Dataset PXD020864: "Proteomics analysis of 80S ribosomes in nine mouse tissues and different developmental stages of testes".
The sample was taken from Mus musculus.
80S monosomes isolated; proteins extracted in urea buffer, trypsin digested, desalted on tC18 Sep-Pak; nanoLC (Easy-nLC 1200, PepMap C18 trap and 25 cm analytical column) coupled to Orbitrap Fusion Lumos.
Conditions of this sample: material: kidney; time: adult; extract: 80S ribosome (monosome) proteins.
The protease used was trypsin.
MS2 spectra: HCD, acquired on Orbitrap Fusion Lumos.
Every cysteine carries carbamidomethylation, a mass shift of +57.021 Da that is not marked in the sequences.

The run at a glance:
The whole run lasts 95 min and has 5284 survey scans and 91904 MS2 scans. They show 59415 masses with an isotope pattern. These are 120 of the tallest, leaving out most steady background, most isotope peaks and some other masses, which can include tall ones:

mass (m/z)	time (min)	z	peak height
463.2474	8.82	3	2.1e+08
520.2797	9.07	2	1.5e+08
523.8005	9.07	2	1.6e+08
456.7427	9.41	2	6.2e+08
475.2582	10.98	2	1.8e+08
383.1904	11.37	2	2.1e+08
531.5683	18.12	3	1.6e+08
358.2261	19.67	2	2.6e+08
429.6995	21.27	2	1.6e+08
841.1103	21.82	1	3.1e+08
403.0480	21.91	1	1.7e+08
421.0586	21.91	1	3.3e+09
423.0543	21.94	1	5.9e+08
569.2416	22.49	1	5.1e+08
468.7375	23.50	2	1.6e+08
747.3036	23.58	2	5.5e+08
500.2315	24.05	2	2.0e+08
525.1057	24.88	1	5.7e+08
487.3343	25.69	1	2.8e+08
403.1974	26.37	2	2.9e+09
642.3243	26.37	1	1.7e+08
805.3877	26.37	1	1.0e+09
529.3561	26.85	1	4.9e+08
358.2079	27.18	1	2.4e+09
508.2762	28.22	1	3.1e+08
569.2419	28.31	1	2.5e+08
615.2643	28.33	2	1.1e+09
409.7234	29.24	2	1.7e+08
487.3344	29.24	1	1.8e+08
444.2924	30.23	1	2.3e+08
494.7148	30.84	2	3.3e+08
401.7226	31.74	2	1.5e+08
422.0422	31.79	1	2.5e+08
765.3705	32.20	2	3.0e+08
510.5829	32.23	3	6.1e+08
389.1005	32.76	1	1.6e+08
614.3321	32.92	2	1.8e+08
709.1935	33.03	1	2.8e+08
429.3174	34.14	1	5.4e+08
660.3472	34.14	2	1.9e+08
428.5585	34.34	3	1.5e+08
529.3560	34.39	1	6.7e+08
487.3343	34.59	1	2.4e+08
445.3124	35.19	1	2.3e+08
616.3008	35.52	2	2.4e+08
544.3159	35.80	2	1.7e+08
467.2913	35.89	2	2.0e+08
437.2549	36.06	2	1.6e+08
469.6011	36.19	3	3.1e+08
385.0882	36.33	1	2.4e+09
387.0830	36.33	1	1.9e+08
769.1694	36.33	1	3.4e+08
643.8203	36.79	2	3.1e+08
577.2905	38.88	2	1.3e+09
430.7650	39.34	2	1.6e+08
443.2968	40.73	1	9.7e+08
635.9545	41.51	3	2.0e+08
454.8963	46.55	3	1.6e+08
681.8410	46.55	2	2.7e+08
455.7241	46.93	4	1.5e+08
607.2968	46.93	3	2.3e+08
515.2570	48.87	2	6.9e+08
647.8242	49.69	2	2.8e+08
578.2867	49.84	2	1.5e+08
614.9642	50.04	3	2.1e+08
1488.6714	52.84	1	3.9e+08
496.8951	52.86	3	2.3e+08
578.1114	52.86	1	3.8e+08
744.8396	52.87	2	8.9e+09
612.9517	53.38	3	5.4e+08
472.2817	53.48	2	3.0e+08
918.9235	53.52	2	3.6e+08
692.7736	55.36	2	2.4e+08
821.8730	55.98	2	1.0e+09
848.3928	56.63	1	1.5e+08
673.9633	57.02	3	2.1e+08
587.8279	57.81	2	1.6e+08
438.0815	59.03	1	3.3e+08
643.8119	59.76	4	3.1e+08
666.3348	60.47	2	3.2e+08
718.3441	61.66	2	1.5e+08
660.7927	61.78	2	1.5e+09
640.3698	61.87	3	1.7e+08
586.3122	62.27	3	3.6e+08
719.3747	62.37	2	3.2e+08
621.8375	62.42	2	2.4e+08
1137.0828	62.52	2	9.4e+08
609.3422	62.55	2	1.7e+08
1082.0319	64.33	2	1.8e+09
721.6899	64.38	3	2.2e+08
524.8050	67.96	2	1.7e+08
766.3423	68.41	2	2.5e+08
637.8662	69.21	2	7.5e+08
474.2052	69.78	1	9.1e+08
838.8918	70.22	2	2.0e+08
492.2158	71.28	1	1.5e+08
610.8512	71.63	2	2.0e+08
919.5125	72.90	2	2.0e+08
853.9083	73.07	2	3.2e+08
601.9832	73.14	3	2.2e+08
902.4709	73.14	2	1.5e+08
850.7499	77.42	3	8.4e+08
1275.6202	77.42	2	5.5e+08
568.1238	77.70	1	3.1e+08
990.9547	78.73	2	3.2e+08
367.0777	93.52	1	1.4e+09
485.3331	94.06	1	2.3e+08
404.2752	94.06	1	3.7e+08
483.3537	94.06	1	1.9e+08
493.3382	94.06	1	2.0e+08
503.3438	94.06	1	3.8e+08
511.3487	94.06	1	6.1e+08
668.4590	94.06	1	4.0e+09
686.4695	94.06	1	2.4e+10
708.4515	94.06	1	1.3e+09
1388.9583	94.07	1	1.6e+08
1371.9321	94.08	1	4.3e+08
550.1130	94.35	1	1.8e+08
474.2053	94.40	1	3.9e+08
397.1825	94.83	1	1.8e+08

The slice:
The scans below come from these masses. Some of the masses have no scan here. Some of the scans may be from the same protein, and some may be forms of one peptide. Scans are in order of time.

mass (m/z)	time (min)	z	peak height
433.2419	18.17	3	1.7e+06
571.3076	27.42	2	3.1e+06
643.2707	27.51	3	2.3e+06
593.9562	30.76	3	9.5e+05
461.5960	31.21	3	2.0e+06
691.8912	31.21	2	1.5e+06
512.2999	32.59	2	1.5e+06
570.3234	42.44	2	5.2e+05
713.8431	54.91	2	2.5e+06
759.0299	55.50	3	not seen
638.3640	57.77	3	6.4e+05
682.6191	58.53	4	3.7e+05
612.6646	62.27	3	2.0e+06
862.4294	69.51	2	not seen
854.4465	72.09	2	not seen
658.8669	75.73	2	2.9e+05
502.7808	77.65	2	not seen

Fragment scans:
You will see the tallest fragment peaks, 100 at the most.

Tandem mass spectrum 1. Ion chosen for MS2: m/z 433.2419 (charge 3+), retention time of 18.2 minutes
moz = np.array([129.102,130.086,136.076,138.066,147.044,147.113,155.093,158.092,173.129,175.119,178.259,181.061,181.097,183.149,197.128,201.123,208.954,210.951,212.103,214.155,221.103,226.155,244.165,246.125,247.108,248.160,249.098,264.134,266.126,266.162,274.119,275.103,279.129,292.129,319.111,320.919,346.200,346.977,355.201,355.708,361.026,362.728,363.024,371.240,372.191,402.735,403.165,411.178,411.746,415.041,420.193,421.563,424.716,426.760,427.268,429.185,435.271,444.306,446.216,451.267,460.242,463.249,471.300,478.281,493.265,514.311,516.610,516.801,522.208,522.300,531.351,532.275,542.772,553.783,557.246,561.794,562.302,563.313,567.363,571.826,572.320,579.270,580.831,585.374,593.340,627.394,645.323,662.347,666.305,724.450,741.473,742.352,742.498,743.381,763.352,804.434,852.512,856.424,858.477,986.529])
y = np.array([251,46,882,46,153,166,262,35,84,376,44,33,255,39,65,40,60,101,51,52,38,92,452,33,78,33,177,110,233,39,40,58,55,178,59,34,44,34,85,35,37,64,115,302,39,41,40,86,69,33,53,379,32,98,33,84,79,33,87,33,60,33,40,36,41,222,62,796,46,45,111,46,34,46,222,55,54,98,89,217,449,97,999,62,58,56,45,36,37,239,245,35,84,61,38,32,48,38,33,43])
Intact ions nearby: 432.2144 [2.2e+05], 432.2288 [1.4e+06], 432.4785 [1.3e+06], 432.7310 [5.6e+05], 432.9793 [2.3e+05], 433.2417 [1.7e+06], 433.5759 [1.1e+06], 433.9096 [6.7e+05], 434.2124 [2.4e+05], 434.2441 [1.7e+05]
Fragment annotation: 136.076 is imm(Y) | 158.092 is y1-NH3 | 173.129 is internal LS-CO | 175.119 is y1 | 201.123 is internal LS | 249.098 is b2-NH3 | 264.134 is internal QY-CO | 266.126 is b2 | 279.129 is b4²⁺ | 292.129 is internal QY | 362.728 is y6-NH3²⁺ | 371.240 is y6²⁺ | 411.178 is b3-H2O | 426.760 is y7-NH3²⁺ | 429.185 is b3 | 435.271 is y7²⁺ | 444.306 is y3 | 514.311 is y4-NH3 | 516.801 is y8²⁺ | 553.783 is b9-NH3²⁺ | 557.246 is b4 | 562.302 is b9²⁺ | 567.363 is internal PLSLR | 571.826 is y9-H2O²⁺ | 572.320 is y9-NH3²⁺ | 580.831 is y9²⁺ | 627.394 is y5-NH3 | 724.450 is y6-NH3 | 741.473 is y6 | 852.512 is y7-NH3
Top hit: HQYQPLSLRR
Match probability: 0.99
Lower-ranked matches: nothing close
From: Large ribosomal subunit protein uL15m (Mrpl15, Q9CPR5)

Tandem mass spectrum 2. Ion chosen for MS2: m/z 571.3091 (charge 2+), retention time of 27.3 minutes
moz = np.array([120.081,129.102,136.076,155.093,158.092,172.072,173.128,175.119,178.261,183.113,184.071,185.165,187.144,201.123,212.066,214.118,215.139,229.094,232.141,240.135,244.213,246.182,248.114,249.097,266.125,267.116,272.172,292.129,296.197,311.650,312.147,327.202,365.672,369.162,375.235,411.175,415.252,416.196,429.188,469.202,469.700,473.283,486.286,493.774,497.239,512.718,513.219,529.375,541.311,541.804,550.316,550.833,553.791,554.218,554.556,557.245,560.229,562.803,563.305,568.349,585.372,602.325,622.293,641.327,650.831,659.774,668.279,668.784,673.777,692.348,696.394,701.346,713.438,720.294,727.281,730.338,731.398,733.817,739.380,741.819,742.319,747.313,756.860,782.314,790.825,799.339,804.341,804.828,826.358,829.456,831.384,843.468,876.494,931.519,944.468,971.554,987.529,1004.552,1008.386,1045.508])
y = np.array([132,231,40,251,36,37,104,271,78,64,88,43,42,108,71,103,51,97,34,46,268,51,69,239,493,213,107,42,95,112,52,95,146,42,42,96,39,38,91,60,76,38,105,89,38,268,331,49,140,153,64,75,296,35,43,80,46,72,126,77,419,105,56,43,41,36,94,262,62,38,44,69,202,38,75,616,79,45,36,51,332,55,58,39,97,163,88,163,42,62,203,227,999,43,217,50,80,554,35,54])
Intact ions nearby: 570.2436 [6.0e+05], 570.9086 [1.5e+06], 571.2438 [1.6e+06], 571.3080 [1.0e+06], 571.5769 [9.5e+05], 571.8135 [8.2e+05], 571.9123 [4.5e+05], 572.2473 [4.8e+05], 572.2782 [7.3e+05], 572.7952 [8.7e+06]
Relative to scan 1, the neutral mass is about 156.10 Da lighter. The peaks in common include that scan's b2, b3, b4 and y1. Shifted by that mass: scan 1's y6 to 585.372 (y5 here).
Fragment annotation: 136.076 is imm(Y) | 158.092 is y1-NH3 | 175.119 is y1 | 248.114 is b2-H2O | 249.097 is b2-NH3 | 266.125 is b2 | 375.235 is y3 | 411.175 is b3-H2O | 429.188 is b3 | 493.774 is y8-H2O²⁺ | 557.245 is b4 | 568.349 is y5-NH3 | 585.372 is y5 | 876.494 is y7 | 987.529 is y8-NH3 | 1004.552 is y8
Top hit: HQYQPLSLR
Match probability: 0.99
Lower-ranked matches: nothing close
From: Large ribosomal subunit protein uL15m (Mrpl15, Q9CPR5)

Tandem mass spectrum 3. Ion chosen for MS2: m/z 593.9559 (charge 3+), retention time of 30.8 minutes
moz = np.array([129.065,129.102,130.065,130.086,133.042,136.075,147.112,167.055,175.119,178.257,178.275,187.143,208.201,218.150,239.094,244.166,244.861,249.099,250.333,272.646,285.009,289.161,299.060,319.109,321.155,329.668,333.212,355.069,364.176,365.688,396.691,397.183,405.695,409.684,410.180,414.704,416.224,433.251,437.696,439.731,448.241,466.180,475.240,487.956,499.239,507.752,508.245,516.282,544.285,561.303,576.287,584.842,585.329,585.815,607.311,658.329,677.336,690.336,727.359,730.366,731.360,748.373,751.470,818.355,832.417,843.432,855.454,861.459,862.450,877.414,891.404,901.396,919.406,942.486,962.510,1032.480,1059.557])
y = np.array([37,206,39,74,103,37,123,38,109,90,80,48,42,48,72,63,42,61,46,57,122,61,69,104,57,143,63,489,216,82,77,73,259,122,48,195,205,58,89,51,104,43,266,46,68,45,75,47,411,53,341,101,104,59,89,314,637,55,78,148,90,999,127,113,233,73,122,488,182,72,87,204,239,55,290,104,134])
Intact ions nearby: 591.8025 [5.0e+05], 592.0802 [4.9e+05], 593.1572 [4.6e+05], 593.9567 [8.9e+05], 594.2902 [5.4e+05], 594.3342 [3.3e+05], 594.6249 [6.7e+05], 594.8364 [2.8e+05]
Fragment annotation: 133.042 is imm(C(cam)) | 175.119 is y1 | 272.646 is b5²⁺ | 289.161 is y2 | 321.155 is b6-NH3²⁺ | 329.668 is b6²⁺ | 365.688 is y6-H2O²⁺ | 409.684 is b7²⁺ | 416.224 is b4 | 475.240 is y3 | 507.752 is b9-H2O²⁺ | 544.285 is b5 | 576.287 is y4 | 658.329 is b6 | 677.336 is y5 | 730.366 is y6-H2O | 748.373 is y6 | 818.355 is b7 | 861.459 is y7 | 901.396 is b8-H2O | 919.406 is b8 | 962.510 is y8 | 1032.480 is b9
Top hit: RTSAQNCTLATTWNR
Match probability: 0.99
Lower-ranked matches: nothing close
From: Large ribosomal subunit protein mL37 (Mrpl37, Q921S7)

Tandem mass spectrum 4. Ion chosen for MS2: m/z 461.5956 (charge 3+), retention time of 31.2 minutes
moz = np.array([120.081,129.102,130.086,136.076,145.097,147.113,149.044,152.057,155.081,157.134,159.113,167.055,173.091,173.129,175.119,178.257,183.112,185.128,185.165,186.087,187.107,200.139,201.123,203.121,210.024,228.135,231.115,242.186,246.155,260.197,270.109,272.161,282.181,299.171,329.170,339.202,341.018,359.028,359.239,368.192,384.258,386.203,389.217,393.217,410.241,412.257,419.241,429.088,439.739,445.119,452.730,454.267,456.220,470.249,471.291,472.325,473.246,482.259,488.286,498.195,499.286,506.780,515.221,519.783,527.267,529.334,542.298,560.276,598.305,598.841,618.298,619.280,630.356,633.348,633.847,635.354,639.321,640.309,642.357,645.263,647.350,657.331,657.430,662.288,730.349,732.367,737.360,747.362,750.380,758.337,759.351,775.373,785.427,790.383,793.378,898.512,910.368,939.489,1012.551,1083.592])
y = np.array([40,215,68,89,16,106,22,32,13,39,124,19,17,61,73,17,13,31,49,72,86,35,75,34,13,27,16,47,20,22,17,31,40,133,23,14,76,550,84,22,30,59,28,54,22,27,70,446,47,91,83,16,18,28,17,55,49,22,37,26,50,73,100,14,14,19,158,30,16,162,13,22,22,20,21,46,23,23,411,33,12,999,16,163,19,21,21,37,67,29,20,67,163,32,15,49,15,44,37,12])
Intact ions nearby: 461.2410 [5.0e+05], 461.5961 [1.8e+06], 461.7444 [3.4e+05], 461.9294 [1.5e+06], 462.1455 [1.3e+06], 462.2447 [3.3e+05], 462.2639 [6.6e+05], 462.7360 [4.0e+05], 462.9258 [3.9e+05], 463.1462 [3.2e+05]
Fragment annotation: 159.113 is a2 | 175.119 is y1 | 187.107 is b2 | 272.161 is internal SLA | 282.181 is b3-H2O | 299.171 is internal LAN | 329.170 is y6²⁺ | 386.203 is internal SLAN | 393.217 is y7²⁺ | 410.241 is internal KPSP | 412.257 is b8²⁺ | 456.220 is y4-NH3 | 473.246 is y4 | 506.780 is y9²⁺ | 542.298 is y10²⁺ | 560.276 is y5 | 598.841 is y11²⁺ | 633.348 is y12-H2O²⁺ | 633.847 is y12-NH3²⁺ | 639.321 is y6-H2O | 640.309 is y6-NH3 | 642.357 is y12²⁺ | 657.331 is y6 | 785.427 is y7 | 898.512 is y8 | 1012.551 is y9 | 1083.592 is y10
Top hit: VSLANLKPSPNSR
Match probability: 0.99
Lower-ranked matches: nothing close
From: Large ribosomal subunit protein uL15m (Mrpl15, Q9CPR5)
Further peaks fit a co-eluting peptide: ATDFVVDR, charge 2, m/z 461.73; its peaks: 173.091 is b2 | 389.217 is y3 | 488.286 is y4 | 635.354 is y5 | 750.380 is y6

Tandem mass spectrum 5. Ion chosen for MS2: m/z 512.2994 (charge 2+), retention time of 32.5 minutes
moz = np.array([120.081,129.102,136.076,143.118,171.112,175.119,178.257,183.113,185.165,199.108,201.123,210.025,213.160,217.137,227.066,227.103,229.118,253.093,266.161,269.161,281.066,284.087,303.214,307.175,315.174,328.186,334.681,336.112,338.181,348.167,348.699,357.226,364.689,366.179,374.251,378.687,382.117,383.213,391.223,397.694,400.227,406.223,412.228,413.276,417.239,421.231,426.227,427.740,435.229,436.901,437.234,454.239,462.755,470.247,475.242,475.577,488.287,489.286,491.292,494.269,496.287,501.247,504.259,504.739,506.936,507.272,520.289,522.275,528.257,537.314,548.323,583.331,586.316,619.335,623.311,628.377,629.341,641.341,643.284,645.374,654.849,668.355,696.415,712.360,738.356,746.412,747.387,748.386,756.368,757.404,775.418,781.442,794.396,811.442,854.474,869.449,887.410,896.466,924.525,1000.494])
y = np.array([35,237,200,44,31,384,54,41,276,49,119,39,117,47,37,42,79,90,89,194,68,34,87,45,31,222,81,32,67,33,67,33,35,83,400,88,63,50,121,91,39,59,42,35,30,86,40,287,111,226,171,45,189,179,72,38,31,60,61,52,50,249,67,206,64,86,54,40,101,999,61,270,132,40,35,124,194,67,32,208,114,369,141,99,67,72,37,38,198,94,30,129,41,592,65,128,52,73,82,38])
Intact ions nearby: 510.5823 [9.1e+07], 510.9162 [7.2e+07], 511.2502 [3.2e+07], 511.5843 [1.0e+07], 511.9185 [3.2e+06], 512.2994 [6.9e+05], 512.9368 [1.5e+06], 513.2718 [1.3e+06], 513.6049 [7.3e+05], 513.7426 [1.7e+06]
Fragment annotation: 175.119 is y1 | 185.165 is a2 | 213.160 is b2 | 328.186 is b3 | 338.181 is internal ISH | 383.213 is y3 | 406.223 is y7²⁺ | 470.247 is y4 | 583.331 is y5 | 696.415 is y6 | 811.442 is y7 | 924.525 is y8
Top hit: VLDIISHAR
Match probability: 0.99
Lower-ranked matches: nothing close
From: Large ribosomal subunit protein mL37 (Mrpl37, Q921S7)

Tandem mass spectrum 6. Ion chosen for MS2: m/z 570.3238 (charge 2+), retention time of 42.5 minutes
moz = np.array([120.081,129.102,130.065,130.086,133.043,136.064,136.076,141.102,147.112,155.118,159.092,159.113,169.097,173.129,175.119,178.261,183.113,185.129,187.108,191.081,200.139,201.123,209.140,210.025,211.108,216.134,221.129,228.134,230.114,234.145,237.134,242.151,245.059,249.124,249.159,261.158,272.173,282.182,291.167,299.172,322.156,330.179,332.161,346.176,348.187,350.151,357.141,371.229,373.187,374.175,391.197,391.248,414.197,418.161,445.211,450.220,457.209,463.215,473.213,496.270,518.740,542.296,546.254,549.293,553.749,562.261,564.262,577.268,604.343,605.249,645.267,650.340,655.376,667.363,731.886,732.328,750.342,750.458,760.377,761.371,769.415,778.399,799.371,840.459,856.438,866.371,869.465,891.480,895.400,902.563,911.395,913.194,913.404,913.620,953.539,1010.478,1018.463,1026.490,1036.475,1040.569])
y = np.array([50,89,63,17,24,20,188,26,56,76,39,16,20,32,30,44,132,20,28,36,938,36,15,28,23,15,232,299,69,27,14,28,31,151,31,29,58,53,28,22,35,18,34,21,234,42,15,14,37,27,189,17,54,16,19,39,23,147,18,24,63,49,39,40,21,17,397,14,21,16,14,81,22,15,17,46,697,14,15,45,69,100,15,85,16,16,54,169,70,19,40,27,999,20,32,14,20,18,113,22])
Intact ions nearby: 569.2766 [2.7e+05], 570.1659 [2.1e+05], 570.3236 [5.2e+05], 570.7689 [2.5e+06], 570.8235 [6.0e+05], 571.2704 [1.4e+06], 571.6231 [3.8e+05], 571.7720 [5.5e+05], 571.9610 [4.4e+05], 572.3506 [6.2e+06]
Compared with scan 4, the neutral mass is about 243.13 Da lighter. The peaks in common include scan 4's b2. Moved by the same mass: that scan's y4 to 230.114 (y2 here), y6 to 414.197 (y4 here), y7 to 542.296 (y5 here), y8 to 655.376 (y6 here), y9 to 769.415 (y7 here).
Fragment annotation: 159.113 is a2 | 169.097 is b2-H2O | 187.108 is b2 | 230.114 is y2 | 282.182 is b3-H2O | 371.229 is b4 | 414.197 is y4 | 542.296 is y5 | 655.376 is y6 | 769.415 is y7 | 840.459 is y8 | 953.539 is y9 | 1040.569 is y10
Top hit: VSLANLKPSPN
Match probability: 0.90
Lower-ranked matches: nothing close
From: Large ribosomal subunit protein uL15m (Mrpl15, Q9CPR5)

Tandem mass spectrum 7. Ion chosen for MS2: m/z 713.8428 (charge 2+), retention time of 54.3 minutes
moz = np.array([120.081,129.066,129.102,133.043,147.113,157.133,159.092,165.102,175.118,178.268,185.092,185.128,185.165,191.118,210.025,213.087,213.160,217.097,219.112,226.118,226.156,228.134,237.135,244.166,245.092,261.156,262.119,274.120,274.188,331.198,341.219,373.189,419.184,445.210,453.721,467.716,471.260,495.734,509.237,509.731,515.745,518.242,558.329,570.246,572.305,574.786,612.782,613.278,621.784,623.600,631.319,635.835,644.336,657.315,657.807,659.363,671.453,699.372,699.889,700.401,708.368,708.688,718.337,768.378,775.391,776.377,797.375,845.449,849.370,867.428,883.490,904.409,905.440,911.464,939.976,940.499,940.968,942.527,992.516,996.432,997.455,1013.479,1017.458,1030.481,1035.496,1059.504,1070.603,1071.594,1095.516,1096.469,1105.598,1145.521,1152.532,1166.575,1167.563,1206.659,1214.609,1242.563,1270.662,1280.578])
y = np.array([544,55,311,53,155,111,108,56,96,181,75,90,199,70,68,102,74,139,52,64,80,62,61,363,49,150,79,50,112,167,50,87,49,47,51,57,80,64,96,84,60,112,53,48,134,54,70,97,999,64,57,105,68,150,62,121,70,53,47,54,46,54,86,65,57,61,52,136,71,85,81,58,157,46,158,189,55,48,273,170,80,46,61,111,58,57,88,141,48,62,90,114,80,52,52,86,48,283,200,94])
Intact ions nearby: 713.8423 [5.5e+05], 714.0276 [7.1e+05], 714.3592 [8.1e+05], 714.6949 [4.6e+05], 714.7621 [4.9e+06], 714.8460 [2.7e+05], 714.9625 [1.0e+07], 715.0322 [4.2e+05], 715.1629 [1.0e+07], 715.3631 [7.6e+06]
Fragment annotation: 129.102 is y1-H2O | 147.113 is y1 | 157.133 is a2 | 185.128 is b2 | 261.156 is y2 | 515.745 is y9²⁺ | 612.782 is y11-H2O²⁺ | 613.278 is y11-NH3²⁺ | 621.784 is y11²⁺ | 867.428 is y8 | 996.432 is b9 | 1030.481 is y9 | 1145.521 is y10 | 1242.563 is y11 | 1280.578 is b12
Top hit: LAPDYDALDVANK plus a sodium ion in place of a proton (+21.982 Da), site not determined
Match probability: 0.90
Lower-ranked matches: nothing close
From: Large ribosomal subunit protein uL23 (Rpl23a, P62751)

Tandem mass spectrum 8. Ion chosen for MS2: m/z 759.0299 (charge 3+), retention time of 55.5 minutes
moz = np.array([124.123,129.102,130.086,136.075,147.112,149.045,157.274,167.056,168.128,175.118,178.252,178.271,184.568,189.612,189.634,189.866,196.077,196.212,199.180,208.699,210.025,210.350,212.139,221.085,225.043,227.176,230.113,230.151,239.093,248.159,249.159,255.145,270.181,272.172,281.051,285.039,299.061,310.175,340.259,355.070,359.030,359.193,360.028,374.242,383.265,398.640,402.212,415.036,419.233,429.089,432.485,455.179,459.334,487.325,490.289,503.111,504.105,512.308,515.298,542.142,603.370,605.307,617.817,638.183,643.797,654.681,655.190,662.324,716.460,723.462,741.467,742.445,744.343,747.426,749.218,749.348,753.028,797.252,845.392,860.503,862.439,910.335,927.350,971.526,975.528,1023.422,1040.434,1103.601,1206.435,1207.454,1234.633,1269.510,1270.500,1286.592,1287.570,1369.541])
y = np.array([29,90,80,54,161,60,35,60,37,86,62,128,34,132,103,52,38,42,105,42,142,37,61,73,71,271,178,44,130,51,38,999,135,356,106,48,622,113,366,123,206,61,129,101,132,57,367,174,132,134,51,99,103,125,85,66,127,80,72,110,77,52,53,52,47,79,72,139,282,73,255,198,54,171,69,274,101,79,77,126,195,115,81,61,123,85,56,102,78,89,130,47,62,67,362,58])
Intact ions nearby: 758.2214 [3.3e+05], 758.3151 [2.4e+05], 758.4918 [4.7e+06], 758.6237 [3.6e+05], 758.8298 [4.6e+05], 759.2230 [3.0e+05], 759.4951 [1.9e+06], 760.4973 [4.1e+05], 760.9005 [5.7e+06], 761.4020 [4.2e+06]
Fragment annotation: 129.102 is y1-H2O | 130.086 is y1-NH3 | 147.112 is y1 | 398.640 is b7-H2O²⁺ | 455.179 is b8-H2O²⁺ | 617.817 is y10²⁺ | 747.426 is y6 | 753.028 is parent-NH3³⁺ | 797.252 is b7-NH3 | 860.503 is y7 | 910.335 is b8-NH3 | 927.350 is b8 | 971.526 is y8-NH3 | 1023.422 is b9-NH3 | 1040.434 is b9 | 1103.601 is y9 | 1234.633 is y10 | 1269.510 is b11-NH3
Top hit: QSDCHGEIIMDQLEETKLK picked at isotope +1
Match probability: 0.85
Lower-ranked matches: something else, probability 0.15
From: CD59A glycoprotein (Cd59a, O55186)

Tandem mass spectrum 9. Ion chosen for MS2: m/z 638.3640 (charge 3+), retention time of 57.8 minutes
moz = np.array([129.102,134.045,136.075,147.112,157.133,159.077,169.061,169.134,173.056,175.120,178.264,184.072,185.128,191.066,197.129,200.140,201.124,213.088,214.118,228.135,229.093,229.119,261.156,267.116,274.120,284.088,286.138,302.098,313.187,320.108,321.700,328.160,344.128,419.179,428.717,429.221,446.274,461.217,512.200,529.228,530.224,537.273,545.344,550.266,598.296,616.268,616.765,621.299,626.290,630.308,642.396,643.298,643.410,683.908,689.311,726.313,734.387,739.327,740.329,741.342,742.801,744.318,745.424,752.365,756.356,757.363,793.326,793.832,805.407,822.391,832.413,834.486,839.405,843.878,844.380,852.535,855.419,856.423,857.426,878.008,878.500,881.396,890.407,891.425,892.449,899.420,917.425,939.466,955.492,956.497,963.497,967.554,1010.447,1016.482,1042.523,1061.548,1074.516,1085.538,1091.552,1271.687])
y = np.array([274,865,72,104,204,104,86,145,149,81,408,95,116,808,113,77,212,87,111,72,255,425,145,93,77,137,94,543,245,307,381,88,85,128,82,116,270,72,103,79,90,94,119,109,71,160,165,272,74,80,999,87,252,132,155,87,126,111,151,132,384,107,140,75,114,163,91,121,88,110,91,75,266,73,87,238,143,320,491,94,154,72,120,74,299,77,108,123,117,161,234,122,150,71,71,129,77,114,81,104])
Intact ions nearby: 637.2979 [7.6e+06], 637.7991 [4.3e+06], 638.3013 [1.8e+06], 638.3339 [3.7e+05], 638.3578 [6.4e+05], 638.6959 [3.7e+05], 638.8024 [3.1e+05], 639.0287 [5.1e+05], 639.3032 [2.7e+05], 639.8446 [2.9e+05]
Fragment annotation: 159.077 is b2 | 175.120 is y1 | 313.187 is y6-NH3²⁺ | 321.700 is y6²⁺ | 446.274 is y4 | 545.344 is y5 | 642.396 is y6 | 683.908 is y13²⁺ | 834.486 is y16²⁺ | 852.535 is y8 | 878.008 is y17²⁺ | 967.554 is y9 | 1061.548 is b11 | 1271.687 is b13
Top hit: GTSSTILSAKDPLPVIASR
Match probability: 0.99
Lower-ranked matches: nothing close
From: Large ribosomal subunit protein mL37 (Mrpl37, Q921S7)

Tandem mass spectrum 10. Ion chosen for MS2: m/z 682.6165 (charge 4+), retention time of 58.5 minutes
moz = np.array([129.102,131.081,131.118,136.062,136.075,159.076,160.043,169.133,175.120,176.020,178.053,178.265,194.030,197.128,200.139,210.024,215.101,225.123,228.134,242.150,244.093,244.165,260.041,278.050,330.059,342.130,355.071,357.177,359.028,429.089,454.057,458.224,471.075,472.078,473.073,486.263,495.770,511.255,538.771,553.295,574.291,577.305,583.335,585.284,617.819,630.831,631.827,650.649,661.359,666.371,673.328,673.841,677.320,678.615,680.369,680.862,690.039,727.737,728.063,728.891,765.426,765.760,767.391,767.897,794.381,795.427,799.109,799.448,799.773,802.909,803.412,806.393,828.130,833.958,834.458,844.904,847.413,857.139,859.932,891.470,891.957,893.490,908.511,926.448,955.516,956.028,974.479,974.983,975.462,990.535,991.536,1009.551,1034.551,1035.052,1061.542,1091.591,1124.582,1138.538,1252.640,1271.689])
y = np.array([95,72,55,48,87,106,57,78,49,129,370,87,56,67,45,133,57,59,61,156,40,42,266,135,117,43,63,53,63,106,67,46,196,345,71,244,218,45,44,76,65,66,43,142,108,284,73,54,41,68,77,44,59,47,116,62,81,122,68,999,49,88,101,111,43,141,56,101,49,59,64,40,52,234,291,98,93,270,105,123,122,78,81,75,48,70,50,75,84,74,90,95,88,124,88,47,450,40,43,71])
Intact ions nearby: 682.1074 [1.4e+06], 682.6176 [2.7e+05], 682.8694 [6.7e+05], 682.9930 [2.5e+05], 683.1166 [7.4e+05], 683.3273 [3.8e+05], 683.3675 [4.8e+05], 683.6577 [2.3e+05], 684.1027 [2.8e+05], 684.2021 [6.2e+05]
Compared with scan 9, this peptide measures about 814.37 Da heavier. The peaks in common include that scan's b2, b11, b13 and y1. Shifted by that mass, divided by the ion's charge: scan 9's y6²⁺ to 728.891 (y13²⁺ here).
Fragment annotation: 131.081 is a2 | 159.076 is b2 | 175.120 is y1 | 486.263 is y13³⁺ | 538.771 is y9²⁺ | 574.291 is y10²⁺ | 630.831 is y11²⁺ | 680.369 is y12²⁺ | 690.039 is y19³⁺ | 727.737 is y20³⁺ | 728.891 is y13²⁺ | 765.426 is y21³⁺ | 765.760 is y21³⁺+i | 799.109 is y22³⁺ | 799.448 is y22³⁺+i | 828.130 is y23³⁺ | 833.958 is y15²⁺ | 834.458 is y15²⁺+i | 857.139 is y24³⁺ | 891.470 is y16²⁺ | 955.516 is y17²⁺ | 1034.551 is y19²⁺ | 1035.052 is y19²⁺+i | 1061.542 is b11 | 1271.689 is b13
Top hit: GTSSTILSAKDPLPVIASREEVEATR
Match probability: 0.99
Lower-ranked matches: nothing close
From: Large ribosomal subunit protein mL37 (Mrpl37, Q921S7)
Further peaks fit a co-eluting peptide: IQDTIEITGTFK, charge 2, m/z 683.37; its peaks: 242.150 is b2 | 357.177 is b3 | 458.224 is b4 | 553.295 is y5 | 795.427 is y7 | 908.511 is y8 | 1009.551 is y9 | 1124.582 is y10 | 1252.640 is y11

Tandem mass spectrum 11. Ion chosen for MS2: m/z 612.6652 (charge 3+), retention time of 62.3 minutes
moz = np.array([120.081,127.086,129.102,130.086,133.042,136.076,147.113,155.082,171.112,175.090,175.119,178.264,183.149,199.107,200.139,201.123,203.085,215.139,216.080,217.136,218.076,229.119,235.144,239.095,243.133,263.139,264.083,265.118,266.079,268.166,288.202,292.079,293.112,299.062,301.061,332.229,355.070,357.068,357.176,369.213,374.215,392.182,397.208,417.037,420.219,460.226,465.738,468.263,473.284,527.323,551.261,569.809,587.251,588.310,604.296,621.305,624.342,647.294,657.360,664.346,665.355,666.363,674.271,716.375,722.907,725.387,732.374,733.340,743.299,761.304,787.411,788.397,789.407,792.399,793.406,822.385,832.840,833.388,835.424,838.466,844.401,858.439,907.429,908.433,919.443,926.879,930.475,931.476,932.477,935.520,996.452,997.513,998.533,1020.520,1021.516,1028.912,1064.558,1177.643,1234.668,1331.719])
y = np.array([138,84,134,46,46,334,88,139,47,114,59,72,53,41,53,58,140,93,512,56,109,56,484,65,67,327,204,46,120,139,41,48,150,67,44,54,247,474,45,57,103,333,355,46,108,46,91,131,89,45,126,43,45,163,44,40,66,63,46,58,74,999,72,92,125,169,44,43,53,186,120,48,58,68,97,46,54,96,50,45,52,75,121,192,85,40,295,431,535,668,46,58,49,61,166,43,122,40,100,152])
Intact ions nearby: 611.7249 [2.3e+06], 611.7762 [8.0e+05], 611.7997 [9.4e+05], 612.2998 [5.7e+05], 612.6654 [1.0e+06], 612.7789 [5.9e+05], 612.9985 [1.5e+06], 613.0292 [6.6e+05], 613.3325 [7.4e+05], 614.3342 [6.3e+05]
Fragment annotation: 129.102 is y1-H2O | 130.086 is y1-NH3 | 136.076 is imm(Y) | 147.113 is y1 | 235.144 is a2 | 263.139 is b2 | 268.166 is internal IPG | 332.229 is y3 | 392.182 is b3 | 397.208 is internal EIPG | 468.263 is y8²⁺ | 604.296 is internal PITYE | 657.360 is y12-H2O²⁺ | 666.363 is y12²⁺ | 722.907 is y13²⁺ | 725.387 is y6 | 838.466 is y7 | 935.520 is y8 | 1064.558 is y9 | 1177.643 is y10 | 1234.668 is y11 | 1331.719 is y12
Top hit: VYEIPGLEPITYEGKK
Match probability: 0.99
Lower-ranked matches: nothing close
From: Large ribosomal subunit protein mL37 (Mrpl37, Q921S7)
Further peaks fit a co-eluting peptide: AMLDQLMGTSR, charge 2, m/z 611.80; its peaks: 175.119 is y1 | 203.085 is b2 | 420.219 is y4 | 551.261 is y5 | 664.346 is y6 | 792.399 is y7 | 907.429 is y8 | 1020.520 is y9

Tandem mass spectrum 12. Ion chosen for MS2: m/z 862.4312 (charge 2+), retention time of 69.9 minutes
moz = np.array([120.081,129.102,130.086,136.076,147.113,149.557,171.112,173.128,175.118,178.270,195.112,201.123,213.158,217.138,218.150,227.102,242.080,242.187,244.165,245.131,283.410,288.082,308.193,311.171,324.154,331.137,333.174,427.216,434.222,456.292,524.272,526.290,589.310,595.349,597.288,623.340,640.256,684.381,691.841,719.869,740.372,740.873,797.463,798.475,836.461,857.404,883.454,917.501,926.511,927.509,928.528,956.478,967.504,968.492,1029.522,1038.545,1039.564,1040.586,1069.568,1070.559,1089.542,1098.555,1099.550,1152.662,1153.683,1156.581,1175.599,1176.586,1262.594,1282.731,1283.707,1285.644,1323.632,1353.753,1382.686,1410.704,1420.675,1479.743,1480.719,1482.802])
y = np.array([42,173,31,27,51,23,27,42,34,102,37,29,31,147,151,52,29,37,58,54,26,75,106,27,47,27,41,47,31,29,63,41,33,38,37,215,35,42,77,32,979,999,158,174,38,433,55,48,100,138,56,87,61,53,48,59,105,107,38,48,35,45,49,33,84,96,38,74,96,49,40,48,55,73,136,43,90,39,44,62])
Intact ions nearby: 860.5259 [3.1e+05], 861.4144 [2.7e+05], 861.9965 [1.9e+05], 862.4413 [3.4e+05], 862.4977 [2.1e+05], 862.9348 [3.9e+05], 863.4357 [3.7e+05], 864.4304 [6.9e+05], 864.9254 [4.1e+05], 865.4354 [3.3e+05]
Fragment annotation: 129.102 is y1-H2O | 130.086 is y1-NH3 | 136.076 is imm(Y) | 147.113 is y1 | 201.123 is y2-NH3 | 217.138 is a2 | 218.150 is y2 | 245.131 is b2 | 324.154 is internal PPE | 333.174 is y3 | 427.216 is internal PESL | 434.222 is y4 | 524.272 is internal PPESL | 526.290 is internal PESLV | 597.288 is y5 | 623.340 is internal PPESLV | 691.841 is y12²⁺ | 740.372 is y13²⁺ | 740.873 is y13²⁺+i | 857.404 is y7 | 956.478 is y8 | 1069.568 is y9 | 1156.581 is y10 | 1285.644 is y11 | 1382.686 is y12 | 1479.743 is y13
Top hit: MLPPESLVPYYTDAK
Match probability: 0.99
Lower-ranked matches: nothing close
From: Large ribosomal subunit protein uL15m (Mrpl15, Q9CPR5)

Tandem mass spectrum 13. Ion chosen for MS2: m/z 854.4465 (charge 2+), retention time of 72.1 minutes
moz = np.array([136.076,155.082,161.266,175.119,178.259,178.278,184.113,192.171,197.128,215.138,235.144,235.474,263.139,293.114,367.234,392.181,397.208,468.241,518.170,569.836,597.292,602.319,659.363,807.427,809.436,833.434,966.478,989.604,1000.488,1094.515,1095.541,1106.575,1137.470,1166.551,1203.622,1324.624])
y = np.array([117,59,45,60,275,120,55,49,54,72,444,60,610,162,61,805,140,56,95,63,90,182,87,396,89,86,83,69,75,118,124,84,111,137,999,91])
Compared with scan 11, this peptide measures about 128.10 Da lighter. Shared peaks include scan 11's b2 and b3. Shifted by that mass: scan 11's y6 to 597.292 (y5 here), y8 to 807.427 (y7 here), y11 to 1106.575 (y10 here), y12 to 1203.622 (y11 here).
Fragment annotation: 136.076 is imm(Y) | 155.082 is internal PG | 197.128 is internal IT-H2O | 215.138 is internal IT | 235.144 is a2 | 263.139 is b2 | 293.114 is internal YE | 392.181 is b3 | 397.208 is internal EIPG | 597.292 is y5 | 602.319 is b5 | 807.427 is y7 | 1106.575 is y10 | 1203.622 is y11
Top hit: VYEIPGLEPITYEGK
Match probability: 0.90
Lower-ranked matches: nothing close
From: Large ribosomal subunit protein mL37 (Mrpl37, Q921S7)

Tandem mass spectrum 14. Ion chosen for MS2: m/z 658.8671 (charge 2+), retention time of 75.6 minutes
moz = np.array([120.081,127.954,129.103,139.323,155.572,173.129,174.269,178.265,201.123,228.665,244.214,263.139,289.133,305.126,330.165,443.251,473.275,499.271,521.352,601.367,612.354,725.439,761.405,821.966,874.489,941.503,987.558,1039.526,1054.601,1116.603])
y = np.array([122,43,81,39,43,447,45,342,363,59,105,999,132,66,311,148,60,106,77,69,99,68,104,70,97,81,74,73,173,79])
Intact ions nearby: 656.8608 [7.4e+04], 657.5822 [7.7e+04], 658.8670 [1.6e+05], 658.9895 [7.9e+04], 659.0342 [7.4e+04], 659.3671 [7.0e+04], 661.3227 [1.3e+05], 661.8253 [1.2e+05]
Fragment annotation: 120.081 is imm(F) | 173.129 is a2 | 201.123 is b2 | 263.139 is y2 | 289.133 is internal CK | 330.165 is b3 | 443.251 is b4 | 473.275 is y4 | 499.271 is internal LCKP | 601.367 is y5 | 761.405 is y6 | 874.489 is y7 | 941.503 is b8 | 987.558 is y8 | 1054.601 is b9 | 1116.603 is y9
Top hit: SLEILCKPIPF
Match probability: 0.99
Lower-ranked matches: nothing close
From: Large ribosomal subunit protein uL15m (Mrpl15, Q9CPR5)

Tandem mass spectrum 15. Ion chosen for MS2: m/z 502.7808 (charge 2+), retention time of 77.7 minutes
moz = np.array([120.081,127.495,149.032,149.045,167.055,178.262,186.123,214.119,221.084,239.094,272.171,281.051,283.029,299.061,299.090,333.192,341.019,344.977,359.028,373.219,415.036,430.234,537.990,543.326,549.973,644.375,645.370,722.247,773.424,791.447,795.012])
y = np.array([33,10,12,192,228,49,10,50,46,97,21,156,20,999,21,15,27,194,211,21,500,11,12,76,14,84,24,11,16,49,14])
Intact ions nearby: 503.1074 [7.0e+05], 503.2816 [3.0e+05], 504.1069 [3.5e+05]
Fragment annotation: 120.081 is imm(F) | 186.123 is b2 | 272.171 is y5²⁺ | 333.192 is y3 | 430.234 is y4 | 543.326 is y5
Top hit: KGEFLPGTR
Match probability: 0.55
Lower-ranked matches: something else, probability 0.45
From: RNA-binding protein Nova-2 (Nova2, A0A1W2P872), if the peptide is right

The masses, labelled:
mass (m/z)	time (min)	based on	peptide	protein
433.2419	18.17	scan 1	HQYQPLSLRR	Mrpl15
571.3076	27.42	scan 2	HQYQPLSLR	Mrpl15
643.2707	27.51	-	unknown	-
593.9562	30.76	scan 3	RTSAQNCTLATTWNR	Mrpl37
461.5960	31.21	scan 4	VSLANLKPSPNSR	Mrpl15
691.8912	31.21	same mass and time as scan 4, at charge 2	VSLANLKPSPNSR	Mrpl15
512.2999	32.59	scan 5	VLDIISHAR	Mrpl37
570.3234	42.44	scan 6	VSLANLKPSPN	Mrpl15
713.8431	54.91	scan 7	LAPDYDALDVANK, carrying a sodium ion in place of a proton (+21.982 Da) at an undetermined site	Rpl23a
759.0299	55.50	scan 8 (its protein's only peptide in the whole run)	QSDCHGEIIMDQLEETKLK picked at isotope +1	Cd59a (rests on one peptide)
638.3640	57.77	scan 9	GTSSTILSAKDPLPVIASR	Mrpl37
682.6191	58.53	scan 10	GTSSTILSAKDPLPVIASREEVEATR	Mrpl37
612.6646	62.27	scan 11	VYEIPGLEPITYEGKK	Mrpl37
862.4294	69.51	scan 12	MLPPESLVPYYTDAK	Mrpl15
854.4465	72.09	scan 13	VYEIPGLEPITYEGK	Mrpl37
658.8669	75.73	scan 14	SLEILCKPIPF	Mrpl15
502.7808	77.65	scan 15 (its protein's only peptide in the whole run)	KGEFLPGTR (uncertain)	Nova2, if the peptide is right (rests on one peptide)

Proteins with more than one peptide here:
- Scans 1, 2, 4, 6, 12 and 14: 6 peptides of Large ribosomal subunit protein uL15m (Mrpl15, Q9CPR5). These scans cover residues 21-33, 90-99, 182-192 and 203-217 of its 295 residues.
- Scans 3, 5, 9, 10, 11 and 13: 6 peptides of Large ribosomal subunit protein mL37 (Mrpl37, Q921S7). These scans cover residues 49-64, 154-162, 201-215 and 224-249 of its 423 residues.